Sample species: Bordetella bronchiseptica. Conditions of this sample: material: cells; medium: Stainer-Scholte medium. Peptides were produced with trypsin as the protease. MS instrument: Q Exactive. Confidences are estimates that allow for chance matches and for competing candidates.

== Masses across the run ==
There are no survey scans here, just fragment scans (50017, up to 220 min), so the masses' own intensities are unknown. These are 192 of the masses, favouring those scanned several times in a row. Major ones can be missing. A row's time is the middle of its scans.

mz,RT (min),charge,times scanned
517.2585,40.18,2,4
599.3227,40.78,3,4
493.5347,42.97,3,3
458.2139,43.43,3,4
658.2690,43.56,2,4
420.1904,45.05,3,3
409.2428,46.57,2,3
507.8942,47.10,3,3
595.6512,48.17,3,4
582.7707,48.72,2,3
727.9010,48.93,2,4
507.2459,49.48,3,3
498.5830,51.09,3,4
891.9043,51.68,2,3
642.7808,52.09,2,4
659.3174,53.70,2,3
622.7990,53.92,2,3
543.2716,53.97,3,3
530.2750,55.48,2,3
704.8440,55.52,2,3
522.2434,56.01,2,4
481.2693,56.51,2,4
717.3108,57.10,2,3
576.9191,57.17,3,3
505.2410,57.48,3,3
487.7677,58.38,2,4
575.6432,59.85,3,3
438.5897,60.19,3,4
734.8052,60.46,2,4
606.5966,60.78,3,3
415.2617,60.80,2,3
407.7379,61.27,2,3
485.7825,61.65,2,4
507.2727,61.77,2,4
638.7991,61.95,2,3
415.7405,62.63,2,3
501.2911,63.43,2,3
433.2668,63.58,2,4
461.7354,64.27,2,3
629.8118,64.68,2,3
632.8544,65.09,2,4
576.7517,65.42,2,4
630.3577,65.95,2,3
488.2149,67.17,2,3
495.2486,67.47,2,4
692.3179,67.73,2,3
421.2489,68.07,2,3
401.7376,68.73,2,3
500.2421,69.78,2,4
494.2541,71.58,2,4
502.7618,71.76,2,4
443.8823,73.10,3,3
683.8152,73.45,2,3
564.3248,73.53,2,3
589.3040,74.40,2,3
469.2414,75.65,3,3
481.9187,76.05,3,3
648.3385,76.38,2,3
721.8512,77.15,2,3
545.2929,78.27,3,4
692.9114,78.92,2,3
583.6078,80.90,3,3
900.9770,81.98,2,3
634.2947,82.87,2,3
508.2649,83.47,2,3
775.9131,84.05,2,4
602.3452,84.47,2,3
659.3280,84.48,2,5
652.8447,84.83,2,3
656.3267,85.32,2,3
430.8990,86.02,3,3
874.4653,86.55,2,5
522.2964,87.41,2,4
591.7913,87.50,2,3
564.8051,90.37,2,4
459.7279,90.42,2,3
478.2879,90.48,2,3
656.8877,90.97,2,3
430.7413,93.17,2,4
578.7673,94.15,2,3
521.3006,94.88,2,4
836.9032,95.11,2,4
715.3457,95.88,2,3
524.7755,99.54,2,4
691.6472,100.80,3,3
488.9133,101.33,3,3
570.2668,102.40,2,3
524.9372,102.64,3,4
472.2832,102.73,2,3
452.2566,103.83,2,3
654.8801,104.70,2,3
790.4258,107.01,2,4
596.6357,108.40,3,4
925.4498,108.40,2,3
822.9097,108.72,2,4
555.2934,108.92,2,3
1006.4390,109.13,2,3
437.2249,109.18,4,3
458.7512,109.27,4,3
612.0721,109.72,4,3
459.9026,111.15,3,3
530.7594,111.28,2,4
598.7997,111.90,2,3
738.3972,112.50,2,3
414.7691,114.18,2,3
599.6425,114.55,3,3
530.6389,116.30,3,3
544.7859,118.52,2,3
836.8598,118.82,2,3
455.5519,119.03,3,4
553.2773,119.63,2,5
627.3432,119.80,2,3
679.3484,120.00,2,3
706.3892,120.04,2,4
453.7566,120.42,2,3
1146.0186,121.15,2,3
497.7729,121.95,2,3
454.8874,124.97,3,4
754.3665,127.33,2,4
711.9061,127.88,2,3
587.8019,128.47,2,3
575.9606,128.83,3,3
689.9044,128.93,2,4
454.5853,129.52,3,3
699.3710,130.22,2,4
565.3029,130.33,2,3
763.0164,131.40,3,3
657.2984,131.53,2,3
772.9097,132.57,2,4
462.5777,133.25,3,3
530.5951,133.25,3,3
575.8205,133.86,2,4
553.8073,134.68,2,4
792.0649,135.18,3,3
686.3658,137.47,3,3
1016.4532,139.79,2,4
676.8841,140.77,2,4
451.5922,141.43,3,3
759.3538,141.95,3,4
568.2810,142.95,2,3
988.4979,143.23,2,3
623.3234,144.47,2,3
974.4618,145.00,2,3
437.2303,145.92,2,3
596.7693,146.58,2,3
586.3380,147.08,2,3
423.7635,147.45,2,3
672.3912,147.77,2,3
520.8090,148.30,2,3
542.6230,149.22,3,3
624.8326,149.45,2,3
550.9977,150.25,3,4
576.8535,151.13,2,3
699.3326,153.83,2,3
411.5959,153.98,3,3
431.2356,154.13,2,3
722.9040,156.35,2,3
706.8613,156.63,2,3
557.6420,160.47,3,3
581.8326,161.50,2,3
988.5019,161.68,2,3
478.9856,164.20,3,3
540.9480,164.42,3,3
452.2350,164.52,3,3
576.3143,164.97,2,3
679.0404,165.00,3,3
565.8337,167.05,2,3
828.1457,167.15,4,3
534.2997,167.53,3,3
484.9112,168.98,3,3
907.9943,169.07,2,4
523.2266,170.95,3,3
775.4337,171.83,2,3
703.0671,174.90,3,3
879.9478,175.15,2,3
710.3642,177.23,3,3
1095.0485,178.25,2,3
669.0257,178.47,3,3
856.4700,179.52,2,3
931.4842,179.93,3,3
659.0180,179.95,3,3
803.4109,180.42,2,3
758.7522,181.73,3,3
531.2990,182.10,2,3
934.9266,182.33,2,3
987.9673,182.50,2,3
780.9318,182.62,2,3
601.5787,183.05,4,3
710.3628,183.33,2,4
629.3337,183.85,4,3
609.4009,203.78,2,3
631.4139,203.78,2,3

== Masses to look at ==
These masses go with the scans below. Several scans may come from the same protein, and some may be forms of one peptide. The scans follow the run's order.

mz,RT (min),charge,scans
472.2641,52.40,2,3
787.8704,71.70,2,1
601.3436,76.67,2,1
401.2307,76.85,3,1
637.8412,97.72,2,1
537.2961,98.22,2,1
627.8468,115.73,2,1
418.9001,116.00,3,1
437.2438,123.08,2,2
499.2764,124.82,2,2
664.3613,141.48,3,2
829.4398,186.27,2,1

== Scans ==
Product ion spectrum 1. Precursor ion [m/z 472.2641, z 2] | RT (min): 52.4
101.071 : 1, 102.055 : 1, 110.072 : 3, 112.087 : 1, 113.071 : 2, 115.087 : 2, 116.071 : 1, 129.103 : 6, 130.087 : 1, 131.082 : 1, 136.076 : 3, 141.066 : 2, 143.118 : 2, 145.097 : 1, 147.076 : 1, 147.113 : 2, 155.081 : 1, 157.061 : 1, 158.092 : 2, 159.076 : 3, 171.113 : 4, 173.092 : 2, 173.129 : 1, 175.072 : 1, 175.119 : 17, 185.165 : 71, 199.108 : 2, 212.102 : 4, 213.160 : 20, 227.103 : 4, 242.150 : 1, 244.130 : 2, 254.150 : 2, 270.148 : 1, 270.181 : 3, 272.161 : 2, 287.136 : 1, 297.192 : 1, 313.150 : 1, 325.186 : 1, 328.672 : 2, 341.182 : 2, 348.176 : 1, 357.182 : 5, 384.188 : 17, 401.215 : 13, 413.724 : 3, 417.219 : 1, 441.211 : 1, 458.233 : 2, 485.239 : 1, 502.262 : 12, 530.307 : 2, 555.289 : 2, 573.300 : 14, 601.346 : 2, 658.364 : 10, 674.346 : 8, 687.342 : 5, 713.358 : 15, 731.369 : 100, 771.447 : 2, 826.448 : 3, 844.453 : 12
Ions assigned:
mz,ion
731.369,y7
185.165,a2
213.160,b2
175.119,y1
384.188,y3-NH3
713.358,y7-H2O
573.300,y5
401.215,y3
844.453,y8
502.262,y4
674.346,y6
357.182,y7-H2O++
227.103,PE internal
171.113,LG internal
159.076,GT internal
270.181,b3
413.724,y8-H2O++
826.448,y8-H2O
328.672,y6-H2O++
158.092,y1-NH3
173.092,TA internal
199.108,TP internal
254.150,LGT-H2O internal
272.161,LGT internal
555.289,y5-H2O
141.066,GT-H2O internal
143.118,LG-CO internal
131.082,GT-CO internal
287.136,y2-NH3
112.087,imm(R-NH3)
485.239,y4-NH3
155.081,TA-H2O internal
102.055,imm(E)
145.097,TA-CO internal
Leading candidate: VLGTATPER
ID confidence: very high, 99%
Lower-ranked matches: none
Source protein: Tripartite tricarboxylate transporter family receptor (L490_5090, A0ABR4RIC6)

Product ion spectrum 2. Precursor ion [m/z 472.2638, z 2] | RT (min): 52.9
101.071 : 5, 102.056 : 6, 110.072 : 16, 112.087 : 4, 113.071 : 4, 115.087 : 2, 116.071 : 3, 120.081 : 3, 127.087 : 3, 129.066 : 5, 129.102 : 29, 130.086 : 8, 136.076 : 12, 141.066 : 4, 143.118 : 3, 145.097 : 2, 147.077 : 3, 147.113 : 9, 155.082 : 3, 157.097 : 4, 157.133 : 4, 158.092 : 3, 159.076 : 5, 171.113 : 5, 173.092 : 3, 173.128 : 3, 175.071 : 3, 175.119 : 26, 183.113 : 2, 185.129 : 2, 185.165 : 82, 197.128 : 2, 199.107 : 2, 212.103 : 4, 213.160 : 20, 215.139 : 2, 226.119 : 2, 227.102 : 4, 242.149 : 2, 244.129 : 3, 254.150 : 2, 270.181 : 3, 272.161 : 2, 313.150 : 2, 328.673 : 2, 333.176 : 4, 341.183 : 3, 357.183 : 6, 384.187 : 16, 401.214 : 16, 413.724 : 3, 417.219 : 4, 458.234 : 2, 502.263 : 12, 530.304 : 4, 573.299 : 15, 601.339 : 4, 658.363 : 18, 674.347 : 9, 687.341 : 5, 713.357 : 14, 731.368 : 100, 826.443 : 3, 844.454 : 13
Same precursor as scan 1. Shared peaks include that scan's b3, y1, y3, y4, y5, y6, y7 and y8.
Ions assigned:
mz,ion
731.368,y7
185.165,a2
175.119,y1
213.160,b2
384.187,y3-NH3
401.214,y3
573.299,y5
713.357,y7-H2O
844.454,y8
502.263,y4
674.347,y6
357.183,y7-H2O++
102.056,imm(E)
159.076,GT internal
171.113,LG internal
227.102,PE internal
112.087,imm(R-NH3)
141.066,GT-H2O internal
826.443,y8-H2O
173.092,TA internal
158.092,y1-NH3
155.082,TA-H2O internal
143.118,LG-CO internal
413.724,y8-H2O++
270.181,b3
145.097,TA-CO internal
199.107,TP internal
272.161,LGT internal
328.673,y6-H2O++
254.150,LGT-H2O internal
Leading candidate: VLGTATPER
ID confidence: very high, 99%
Lower-ranked matches: none
Source protein: Tripartite tricarboxylate transporter family receptor (L490_5090, A0ABR4RIC6)

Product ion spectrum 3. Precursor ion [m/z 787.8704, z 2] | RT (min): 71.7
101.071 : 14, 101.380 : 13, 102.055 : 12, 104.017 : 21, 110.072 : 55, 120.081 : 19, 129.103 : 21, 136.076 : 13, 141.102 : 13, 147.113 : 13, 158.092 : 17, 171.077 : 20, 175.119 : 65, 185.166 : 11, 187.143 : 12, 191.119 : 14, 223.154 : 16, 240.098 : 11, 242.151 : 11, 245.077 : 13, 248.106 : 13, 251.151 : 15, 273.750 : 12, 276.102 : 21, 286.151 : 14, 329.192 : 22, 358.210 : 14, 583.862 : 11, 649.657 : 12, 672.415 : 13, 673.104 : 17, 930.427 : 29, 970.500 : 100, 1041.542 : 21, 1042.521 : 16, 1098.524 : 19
Ions assigned: -
Leading candidate: no peptide assigned

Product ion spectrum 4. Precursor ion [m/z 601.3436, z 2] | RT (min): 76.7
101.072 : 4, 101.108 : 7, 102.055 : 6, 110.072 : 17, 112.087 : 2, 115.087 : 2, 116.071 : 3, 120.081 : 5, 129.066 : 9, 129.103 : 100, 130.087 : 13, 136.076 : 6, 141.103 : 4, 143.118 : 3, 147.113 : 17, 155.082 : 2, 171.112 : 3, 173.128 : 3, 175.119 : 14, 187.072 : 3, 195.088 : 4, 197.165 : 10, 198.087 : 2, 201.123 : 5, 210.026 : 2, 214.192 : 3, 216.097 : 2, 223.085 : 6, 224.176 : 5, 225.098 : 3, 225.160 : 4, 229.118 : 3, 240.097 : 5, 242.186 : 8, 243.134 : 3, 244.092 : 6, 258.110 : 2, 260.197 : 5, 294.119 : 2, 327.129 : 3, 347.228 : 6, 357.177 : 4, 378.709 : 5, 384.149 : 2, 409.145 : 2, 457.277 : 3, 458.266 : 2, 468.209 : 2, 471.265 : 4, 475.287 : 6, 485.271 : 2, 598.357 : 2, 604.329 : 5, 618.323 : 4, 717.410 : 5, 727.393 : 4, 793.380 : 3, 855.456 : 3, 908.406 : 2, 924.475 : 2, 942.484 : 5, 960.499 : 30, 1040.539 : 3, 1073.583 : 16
Ions assigned:
mz,ion
129.103,y1-H2O
960.499,y9
147.113,y1
1073.583,y10
130.087,y1-NH3
242.186,b2
101.108,a1
102.055,imm(E)
475.287,y4
347.228,y3
244.092,GGE internal
224.176,b2-H2O
942.484,b9
604.329,y5
260.197,y2
717.410,y6
225.160,b2-NH3
101.072,imm(Q)
357.177,LGGE internal
727.393,b7
855.456,b8
214.192,a2
457.277,y4-H2O
598.357,b6
485.271,b5
924.475,b9-H2O
Leading candidate: KLGGELEQSLK
ID confidence: very high, 99%
Lower-ranked matches: none
Source protein: Tripartite tricarboxylate transporter family receptor (L490_5090, A0ABR4RIC6)

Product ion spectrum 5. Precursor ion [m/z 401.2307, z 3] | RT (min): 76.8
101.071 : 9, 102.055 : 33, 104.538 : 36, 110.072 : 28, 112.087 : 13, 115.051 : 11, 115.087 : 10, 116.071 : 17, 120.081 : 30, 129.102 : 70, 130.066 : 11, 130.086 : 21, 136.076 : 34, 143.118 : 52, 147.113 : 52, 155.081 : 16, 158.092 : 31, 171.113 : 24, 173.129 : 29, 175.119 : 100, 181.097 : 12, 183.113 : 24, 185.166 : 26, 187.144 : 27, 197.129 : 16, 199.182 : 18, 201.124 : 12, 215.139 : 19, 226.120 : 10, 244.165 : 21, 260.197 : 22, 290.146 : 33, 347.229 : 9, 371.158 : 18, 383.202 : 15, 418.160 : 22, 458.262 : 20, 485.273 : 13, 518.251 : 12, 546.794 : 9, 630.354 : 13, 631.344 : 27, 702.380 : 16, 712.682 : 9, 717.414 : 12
Same neutral mass as scan 4, at another charge and at about the same time. The peaks in common include that scan's b5, y1, y2, y3 and y6.
Ions assigned:
mz,ion
129.102,y1-H2O
147.113,y1
102.055,imm(E)
260.197,y2
130.086,y1-NH3
458.262,y4-NH3
485.273,b5
717.414,y6
101.071,imm(Q)
347.229,y3
Leading candidate: KLGGELEQSLK
ID confidence: high, 90%
Lower-ranked matches: none
Source protein: Tripartite tricarboxylate transporter family receptor (L490_5090, A0ABR4RIC6)

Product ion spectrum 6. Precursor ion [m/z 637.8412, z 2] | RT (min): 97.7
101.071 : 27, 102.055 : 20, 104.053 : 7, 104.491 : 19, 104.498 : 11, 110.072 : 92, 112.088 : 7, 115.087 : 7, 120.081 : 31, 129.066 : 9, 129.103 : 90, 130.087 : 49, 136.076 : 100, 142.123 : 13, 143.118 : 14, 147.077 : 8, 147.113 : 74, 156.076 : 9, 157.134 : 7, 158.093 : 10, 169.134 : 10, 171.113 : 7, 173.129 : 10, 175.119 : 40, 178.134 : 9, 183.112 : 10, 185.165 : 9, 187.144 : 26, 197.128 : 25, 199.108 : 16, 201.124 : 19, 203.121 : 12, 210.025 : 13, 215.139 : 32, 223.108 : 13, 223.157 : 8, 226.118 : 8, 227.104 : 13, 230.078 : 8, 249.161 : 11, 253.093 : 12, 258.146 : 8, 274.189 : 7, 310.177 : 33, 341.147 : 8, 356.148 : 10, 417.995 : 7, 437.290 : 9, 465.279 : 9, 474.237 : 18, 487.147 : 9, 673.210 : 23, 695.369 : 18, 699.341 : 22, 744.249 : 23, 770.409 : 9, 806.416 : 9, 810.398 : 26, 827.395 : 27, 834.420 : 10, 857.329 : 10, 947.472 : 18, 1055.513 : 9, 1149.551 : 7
Ions assigned: -
Leading candidate: no confident match

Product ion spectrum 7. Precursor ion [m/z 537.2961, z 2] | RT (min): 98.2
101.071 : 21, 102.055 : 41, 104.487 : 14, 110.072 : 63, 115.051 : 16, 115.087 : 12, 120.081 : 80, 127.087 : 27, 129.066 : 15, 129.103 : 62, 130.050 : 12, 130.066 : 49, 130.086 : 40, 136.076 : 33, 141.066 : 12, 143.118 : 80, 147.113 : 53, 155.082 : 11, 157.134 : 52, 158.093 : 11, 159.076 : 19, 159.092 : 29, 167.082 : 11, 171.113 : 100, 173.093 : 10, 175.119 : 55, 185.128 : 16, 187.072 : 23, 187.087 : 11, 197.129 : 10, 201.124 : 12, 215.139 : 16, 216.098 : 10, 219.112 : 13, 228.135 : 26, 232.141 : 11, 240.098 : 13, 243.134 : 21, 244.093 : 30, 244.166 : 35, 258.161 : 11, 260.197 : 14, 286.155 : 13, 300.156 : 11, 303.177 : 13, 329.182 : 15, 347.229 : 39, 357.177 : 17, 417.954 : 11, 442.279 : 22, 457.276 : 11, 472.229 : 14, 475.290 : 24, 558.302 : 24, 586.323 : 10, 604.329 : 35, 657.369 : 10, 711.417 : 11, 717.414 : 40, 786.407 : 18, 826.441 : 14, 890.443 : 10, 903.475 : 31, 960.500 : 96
Compared with scan 5, the neutral mass is about 128.09 Da lighter. The peaks in common include scan 5's y1, y2, y3 and y6. Shifted by that mass: that scan's b5 to 357.177 (b4 here).
Ions assigned:
mz,ion
171.113,b2
960.500,y9
143.118,a2
129.103,y1-H2O
147.113,y1
102.055,imm(E)
717.414,y6
130.086,y1-NH3
347.229,y3
604.329,y5
903.475,y8
244.093,GGE internal
228.135,b3
475.290,y4
101.071,imm(Q)
357.177,b4
329.182,a4
260.197,y2
300.156,GEL internal
457.276,y4-H2O
586.323,y5-H2O
Leading candidate: LGGELEQSLK
ID confidence: very high, 99%
Lower-ranked matches: none
Source protein: Tripartite tricarboxylate transporter family receptor (L490_5090, A0ABR4RIC6)

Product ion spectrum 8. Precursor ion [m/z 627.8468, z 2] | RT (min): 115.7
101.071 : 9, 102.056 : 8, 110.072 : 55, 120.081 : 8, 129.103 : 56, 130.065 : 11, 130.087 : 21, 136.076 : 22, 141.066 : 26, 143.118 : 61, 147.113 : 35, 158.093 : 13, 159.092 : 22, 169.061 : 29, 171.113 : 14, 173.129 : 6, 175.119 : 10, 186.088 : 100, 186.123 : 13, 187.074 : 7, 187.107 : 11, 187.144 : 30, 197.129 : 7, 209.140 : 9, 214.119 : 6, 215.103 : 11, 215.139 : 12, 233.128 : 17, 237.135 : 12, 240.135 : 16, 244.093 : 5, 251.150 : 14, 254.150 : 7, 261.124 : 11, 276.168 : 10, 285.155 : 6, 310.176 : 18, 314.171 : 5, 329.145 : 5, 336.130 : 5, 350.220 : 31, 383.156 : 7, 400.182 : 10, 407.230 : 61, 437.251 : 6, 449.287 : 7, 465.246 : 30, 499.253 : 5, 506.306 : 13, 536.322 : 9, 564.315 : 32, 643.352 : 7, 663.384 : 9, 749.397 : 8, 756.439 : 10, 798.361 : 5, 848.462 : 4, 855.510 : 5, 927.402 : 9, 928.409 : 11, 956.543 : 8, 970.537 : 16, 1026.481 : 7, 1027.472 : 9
Ions assigned:
mz,ion
186.088,b2
407.230,y3
129.103,y1-H2O
110.072,imm(H)
147.113,y1
350.220,VLH internal
465.246,DVLH internal
169.061,b2-NH3
136.076,imm(Y)
130.087,y1-NH3
310.176,y2
233.128,PY-CO internal
970.537,y8
251.150,LH internal
186.123,NV-CO internal
158.093,a2
237.135,HV internal
261.124,PY internal
215.103,VD internal
187.107,VD-CO internal
400.182,b4
756.439,y6
209.140,HV-CO internal
749.397,b7
383.156,b4-NH3
643.352,y5
449.287,VLHV internal
197.129,VP internal
285.155,b3
214.119,NV internal
329.145,NVD internal
855.510,y7
499.253,b5
314.171,VDV internal
848.462,b8
Leading candidate: ANVDVLHVPYK
ID confidence: very high, 99%
Lower-ranked matches: none
Source protein: Tripartite tricarboxylate transporter family receptor (L490_5090, A0ABR4RIC6)

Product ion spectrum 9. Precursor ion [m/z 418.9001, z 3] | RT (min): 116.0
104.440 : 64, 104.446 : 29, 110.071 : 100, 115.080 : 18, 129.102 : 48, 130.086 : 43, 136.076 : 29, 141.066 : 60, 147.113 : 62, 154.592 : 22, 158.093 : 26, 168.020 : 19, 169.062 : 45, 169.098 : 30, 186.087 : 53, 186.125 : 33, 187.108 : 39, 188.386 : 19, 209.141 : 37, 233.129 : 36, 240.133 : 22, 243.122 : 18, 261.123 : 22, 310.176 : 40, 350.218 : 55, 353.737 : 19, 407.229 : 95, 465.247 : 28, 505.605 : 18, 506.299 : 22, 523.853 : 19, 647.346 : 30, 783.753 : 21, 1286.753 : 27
Same neutral mass as scan 8, in a different charge state and at about the same time. Recurring here: that scan's b2, y1, y2 and y3.
Ions assigned:
mz,ion
110.071,imm(H)
407.229,y3
147.113,y1
350.218,VLH internal
186.087,b2
129.102,y1-H2O
169.062,b2-NH3
130.086,y1-NH3
310.176,y2
233.129,PY-CO internal
136.076,imm(Y)
465.247,DVLH internal
158.093,a2
261.123,PY internal
506.299,y4
Leading candidate: ANVDVLHVPYK
ID confidence: very high, 99%
Lower-ranked matches: none
Source protein: Tripartite tricarboxylate transporter family receptor (L490_5090, A0ABR4RIC6)

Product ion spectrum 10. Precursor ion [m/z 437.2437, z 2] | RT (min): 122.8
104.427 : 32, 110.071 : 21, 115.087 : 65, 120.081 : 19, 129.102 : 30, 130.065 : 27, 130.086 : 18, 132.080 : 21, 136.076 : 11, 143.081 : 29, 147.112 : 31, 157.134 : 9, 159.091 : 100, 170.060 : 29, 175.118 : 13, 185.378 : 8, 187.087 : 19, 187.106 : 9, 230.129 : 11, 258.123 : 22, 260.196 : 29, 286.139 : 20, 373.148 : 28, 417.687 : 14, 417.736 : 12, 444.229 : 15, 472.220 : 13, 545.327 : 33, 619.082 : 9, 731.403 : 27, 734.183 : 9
Ions assigned:
mz,ion
159.091,imm(W)
115.087,a2
545.327,y5
147.112,y1
129.102,y1-H2O
260.196,y2
143.081,b2
373.148,WAD internal
731.403,y6
258.123,AW internal
286.139,ADV internal
130.086,y1-NH3
472.220,WADV internal
230.129,AW-CO internal
Leading candidate: AAWADVIK
ID confidence: very high, 98%
Lower-ranked matches: none
Source protein: Tripartite tricarboxylate transporter family receptor (L490_5090, A0ABR4RIC6)

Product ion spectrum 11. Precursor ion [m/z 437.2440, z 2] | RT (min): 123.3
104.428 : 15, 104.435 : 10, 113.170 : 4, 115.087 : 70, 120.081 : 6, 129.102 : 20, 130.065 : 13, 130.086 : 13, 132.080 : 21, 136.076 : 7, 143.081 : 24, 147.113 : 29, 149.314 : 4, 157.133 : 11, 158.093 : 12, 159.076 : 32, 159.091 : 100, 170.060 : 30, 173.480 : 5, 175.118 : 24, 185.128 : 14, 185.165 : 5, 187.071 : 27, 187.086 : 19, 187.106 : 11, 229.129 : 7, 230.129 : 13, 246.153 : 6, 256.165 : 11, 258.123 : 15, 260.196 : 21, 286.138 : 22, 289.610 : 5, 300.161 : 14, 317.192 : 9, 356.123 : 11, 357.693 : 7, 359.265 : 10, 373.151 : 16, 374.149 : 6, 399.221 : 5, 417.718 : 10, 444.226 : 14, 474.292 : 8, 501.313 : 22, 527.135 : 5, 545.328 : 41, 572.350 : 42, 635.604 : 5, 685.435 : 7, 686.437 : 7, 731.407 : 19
Same precursor as scan 10. Recurring here: scan 10's b2, y1, y2, y5 and y6.
Ions assigned:
mz,ion
159.091,imm(W)
115.087,a2
545.328,y5
147.113,y1
143.081,b2
286.138,ADV internal
260.196,y2
129.102,y1-H2O
731.407,y6
373.151,WAD internal
130.086,y1-NH3
359.265,y3
474.292,y4
357.693,y6-NH3++
399.221,ADVI internal
Leading candidate: AAWADVIK
ID confidence: very high, 99%
Lower-ranked matches: none
Source protein: Tripartite tricarboxylate transporter family receptor (L490_5090, A0ABR4RIC6)
Apparently also in the isolation window: DALAALAAR, charge 2, m/z 436.25; its peaks: y1 175.118, b2 187.071, y2 246.153, y3 317.192, y5 501.313, y6 572.350, y7 685.435

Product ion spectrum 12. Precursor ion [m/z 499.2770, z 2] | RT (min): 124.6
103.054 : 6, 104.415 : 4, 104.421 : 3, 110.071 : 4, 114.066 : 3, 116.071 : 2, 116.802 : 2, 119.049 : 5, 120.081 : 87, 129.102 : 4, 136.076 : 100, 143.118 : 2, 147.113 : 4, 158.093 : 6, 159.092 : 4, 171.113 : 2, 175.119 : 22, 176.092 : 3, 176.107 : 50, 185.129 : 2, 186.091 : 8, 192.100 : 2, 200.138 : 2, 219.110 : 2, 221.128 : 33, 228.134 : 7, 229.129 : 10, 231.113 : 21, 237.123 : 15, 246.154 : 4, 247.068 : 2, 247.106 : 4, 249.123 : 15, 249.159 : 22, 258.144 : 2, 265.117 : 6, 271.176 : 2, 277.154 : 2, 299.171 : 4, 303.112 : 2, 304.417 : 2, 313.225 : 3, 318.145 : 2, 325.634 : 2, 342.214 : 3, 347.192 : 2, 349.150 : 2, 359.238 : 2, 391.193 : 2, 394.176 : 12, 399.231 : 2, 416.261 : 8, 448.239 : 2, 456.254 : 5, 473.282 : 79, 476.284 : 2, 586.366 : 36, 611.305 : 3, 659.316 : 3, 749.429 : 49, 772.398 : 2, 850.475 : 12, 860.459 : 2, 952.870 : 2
Ions assigned:
mz,ion
136.076,imm(Y)
120.081,imm(F)
473.282,y5
749.429,y7
586.366,y6
221.128,a2
175.119,y1
249.159,YI-CO internal
231.113,b2-H2O
237.123,TY-CO internal
249.123,b2
850.475,y8
394.176,b3-H2O
229.129,y2-NH3
416.261,y4
228.134,IGG internal
265.117,TY internal
158.093,y1-NH3
456.254,y5-NH3
299.171,GGIA internal
247.106,TY-H2O internal
246.154,y2
342.214,y3-NH3
359.238,y3
171.113,IG internal
277.154,YI internal
185.129,IA internal
143.118,IG-CO internal
399.231,y4-NH3
Leading candidate: FTYIGGIAR
ID confidence: very high, 99%
Lower-ranked matches: none
Source protein: Tripartite tricarboxylate transporter family receptor (L490_5090, A0ABR4RIC6)

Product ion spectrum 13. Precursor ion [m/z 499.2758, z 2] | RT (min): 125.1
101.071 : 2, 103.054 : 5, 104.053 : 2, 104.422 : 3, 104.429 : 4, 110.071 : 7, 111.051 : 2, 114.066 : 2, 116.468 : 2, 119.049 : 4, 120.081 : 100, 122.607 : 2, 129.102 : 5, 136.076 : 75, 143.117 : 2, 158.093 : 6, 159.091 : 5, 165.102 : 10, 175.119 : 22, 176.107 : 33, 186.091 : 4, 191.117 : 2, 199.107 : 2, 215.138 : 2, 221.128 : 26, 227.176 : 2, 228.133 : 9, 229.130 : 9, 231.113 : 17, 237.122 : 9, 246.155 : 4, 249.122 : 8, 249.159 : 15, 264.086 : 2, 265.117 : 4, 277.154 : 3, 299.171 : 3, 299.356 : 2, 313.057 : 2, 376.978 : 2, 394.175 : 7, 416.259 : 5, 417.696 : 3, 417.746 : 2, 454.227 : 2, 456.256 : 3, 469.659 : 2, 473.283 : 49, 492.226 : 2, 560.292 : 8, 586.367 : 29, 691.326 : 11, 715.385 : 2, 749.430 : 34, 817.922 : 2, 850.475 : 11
The same precursor as scan 12. The peaks in common include scan 12's b2, y1, y2, y4, y5, y6, y7 and y8.
Ions assigned:
mz,ion
120.081,imm(F)
136.076,imm(Y)
473.283,y5
749.430,y7
586.367,y6
221.128,a2
175.119,y1
231.113,b2-H2O
249.159,YI-CO internal
850.475,y8
229.130,y2-NH3
237.122,TY-CO internal
228.133,IGG internal
249.122,b2
394.175,b3-H2O
158.093,y1-NH3
416.259,y4
265.117,TY internal
246.155,y2
299.171,GGIA internal
277.154,YI internal
456.256,y5-NH3
Leading candidate: FTYIGGIAR
ID confidence: very high, 99%
Lower-ranked matches: none
Source protein: Tripartite tricarboxylate transporter family receptor (L490_5090, A0ABR4RIC6)

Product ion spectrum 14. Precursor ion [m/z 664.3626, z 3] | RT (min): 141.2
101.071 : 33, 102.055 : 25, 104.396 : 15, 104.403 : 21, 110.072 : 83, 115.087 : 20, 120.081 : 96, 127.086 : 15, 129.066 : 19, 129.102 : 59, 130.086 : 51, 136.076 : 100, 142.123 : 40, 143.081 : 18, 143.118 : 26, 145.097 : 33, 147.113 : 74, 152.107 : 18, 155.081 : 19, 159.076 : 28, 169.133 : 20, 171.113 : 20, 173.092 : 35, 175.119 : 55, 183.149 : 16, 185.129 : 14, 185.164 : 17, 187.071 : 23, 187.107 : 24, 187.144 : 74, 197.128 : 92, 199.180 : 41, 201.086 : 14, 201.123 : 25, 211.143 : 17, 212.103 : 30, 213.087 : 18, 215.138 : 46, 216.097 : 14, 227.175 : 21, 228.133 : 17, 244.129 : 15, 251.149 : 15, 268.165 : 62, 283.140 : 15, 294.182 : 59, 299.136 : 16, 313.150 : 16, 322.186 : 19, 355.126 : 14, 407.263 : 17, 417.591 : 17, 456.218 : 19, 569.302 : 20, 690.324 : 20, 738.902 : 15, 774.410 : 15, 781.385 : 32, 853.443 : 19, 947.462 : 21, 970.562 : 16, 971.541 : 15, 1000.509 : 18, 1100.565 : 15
Ions assigned:
mz,ion
120.081,imm(F)
197.128,b2-H2O
110.072,imm(H)
187.144,a2
147.113,y1
268.165,b3-H2O
129.102,y1-H2O
294.182,y2
130.086,y1-NH3
215.138,b2
102.055,imm(E)
569.302,y17+++
853.443,y17++
322.186,HLA internal
407.263,y3
970.562,y8
313.150,AGSP internal
774.410,y15++
738.902,y14++
244.129,TAA internal
216.097,SAG internal
Leading candidate: LTAASAGAGSPHHLALELFK
ID confidence: high, 90%
Lower-ranked matches: none
Source protein: Tripartite tricarboxylate transporter family receptor (L490_5090, A0ABR4RIC6)

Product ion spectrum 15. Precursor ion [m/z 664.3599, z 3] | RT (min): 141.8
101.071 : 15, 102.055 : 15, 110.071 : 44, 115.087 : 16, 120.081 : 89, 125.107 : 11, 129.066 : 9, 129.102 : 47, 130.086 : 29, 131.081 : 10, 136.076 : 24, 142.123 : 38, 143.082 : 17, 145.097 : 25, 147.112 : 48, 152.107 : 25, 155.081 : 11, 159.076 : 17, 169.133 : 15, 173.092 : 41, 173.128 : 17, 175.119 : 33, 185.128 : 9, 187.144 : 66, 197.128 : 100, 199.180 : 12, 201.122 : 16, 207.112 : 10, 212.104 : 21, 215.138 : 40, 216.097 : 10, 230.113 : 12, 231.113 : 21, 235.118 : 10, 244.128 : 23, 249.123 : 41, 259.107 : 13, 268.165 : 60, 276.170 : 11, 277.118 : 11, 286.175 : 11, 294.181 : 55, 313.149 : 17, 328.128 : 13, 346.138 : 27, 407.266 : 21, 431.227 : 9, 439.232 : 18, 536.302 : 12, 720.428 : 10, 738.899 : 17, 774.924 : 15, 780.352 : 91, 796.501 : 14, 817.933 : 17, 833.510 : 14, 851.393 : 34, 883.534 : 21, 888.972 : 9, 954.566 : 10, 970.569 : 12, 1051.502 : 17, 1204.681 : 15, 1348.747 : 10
Same precursor as scan 14. Shared peaks include that scan's b2, y1, y2, y3, y8 and y14++.
Ions assigned:
mz,ion
197.128,b2-H2O
120.081,imm(F)
187.144,a2
268.165,b3-H2O
294.181,y2
147.112,y1
129.102,y1-H2O
110.071,imm(H)
173.092,TA internal
215.138,b2
130.086,y1-NH3
145.097,TA-CO internal
244.128,TAA internal
407.266,y3
212.104,AAS-H2O internal
817.933,y16++
159.076,AS internal
313.149,AGSP internal
143.082,AA internal
738.899,y14++
115.087,AA-CO internal
101.071,AG-CO internal
102.055,imm(E)
1204.681,y10
833.510,y7
230.113,AAS internal
970.569,y8
536.302,y4
155.081,TA-H2O internal
276.170,y2-H2O
286.175,b3
131.081,AS-CO internal
216.097,SAG internal
720.428,y6
235.118,PH internal
129.066,AG internal
185.128,LA internal
888.972,y18++
Leading candidate: LTAASAGAGSPHHLALELFK
ID confidence: very high, 99%
Lower-ranked matches: none
Source protein: Tripartite tricarboxylate transporter family receptor (L490_5090, A0ABR4RIC6)
Apparently also in the isolation window: EFSLAPEDTYR, charge 2, m/z 664.31; its peaks: y1 175.119, b2 277.118, y3 439.232, y6 780.352, y7 851.393, y9 1051.502

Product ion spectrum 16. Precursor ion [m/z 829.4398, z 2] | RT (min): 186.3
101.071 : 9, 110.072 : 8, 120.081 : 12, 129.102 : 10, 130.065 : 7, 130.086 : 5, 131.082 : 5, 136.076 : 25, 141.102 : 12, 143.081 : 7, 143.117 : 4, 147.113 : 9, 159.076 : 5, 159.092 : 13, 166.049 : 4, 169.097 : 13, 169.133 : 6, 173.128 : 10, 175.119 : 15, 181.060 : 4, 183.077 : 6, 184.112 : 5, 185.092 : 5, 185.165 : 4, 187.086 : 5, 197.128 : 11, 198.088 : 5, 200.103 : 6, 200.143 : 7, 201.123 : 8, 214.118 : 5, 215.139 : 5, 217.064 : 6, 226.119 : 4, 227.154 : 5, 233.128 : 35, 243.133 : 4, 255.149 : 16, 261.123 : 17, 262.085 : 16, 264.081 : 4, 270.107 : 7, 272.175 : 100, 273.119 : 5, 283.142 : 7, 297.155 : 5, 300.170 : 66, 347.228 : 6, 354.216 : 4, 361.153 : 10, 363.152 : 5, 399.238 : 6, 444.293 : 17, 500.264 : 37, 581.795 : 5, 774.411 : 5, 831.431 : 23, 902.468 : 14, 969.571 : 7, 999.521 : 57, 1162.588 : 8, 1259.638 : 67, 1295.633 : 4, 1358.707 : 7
Ions assigned:
mz,ion
272.175,a2
1259.638,y13
300.170,b2
999.521,y11
500.264,y11++
233.128,PY-CO internal
136.076,imm(Y)
831.431,y9
261.123,PY internal
444.293,y4
175.119,y1
902.468,y10
169.097,PA internal
159.092,imm(W)
141.102,PA-CO internal
197.128,VP internal
1162.588,y12
1358.707,y14
283.142,PAGG internal
399.238,b3
169.133,VP-CO internal
159.076,GT internal
774.411,y8
581.795,y12++
273.119,GGGT internal
131.082,GT-CO internal
226.119,PAG internal
1295.633,b13-H2O
Leading candidate: WIVPYPAGGGTDVVAR
ID confidence: very high, 99%
Lower-ranked matches: none
Source protein: Tripartite tricarboxylate transporter family receptor (L490_5090, A0ABR4RIC6)

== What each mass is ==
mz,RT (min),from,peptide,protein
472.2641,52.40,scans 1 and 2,VLGTATPER,Tripartite tricarboxylate transporter family receptor (A0ABR4RIC6)
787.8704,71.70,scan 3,unlabelled,-
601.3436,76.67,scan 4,KLGGELEQSLK,Tripartite tricarboxylate transporter family receptor (A0ABR4RIC6)
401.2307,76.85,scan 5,KLGGELEQSLK,Tripartite tricarboxylate transporter family receptor (A0ABR4RIC6)
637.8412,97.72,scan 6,unlabelled,-
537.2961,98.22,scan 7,LGGELEQSLK,Tripartite tricarboxylate transporter family receptor (A0ABR4RIC6)
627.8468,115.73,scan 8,ANVDVLHVPYK,Tripartite tricarboxylate transporter family receptor (A0ABR4RIC6)
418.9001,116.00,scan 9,ANVDVLHVPYK,Tripartite tricarboxylate transporter family receptor (A0ABR4RIC6)
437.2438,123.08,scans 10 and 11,AAWADVIK,Tripartite tricarboxylate transporter family receptor (A0ABR4RIC6)
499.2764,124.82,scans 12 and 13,FTYIGGIAR,Tripartite tricarboxylate transporter family receptor (A0ABR4RIC6)
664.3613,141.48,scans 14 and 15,LTAASAGAGSPHHLALELFK,Tripartite tricarboxylate transporter family receptor (A0ABR4RIC6)
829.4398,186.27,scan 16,WIVPYPAGGGTDVVAR,Tripartite tricarboxylate transporter family receptor (A0ABR4RIC6)

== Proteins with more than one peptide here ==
- Scans 1, 2, 4, 5, 7, 8, 9, 10, 11, 12, 13, 14, 15 and 16: 8 peptides of Tripartite tricarboxylate transporter family receptor (L490_5090, A0ABR4RIC6). These scans cover residues 32-47, 113-121, 151-170, 173-183, 218-226, 265-275 and 307-314 of its 321 residues.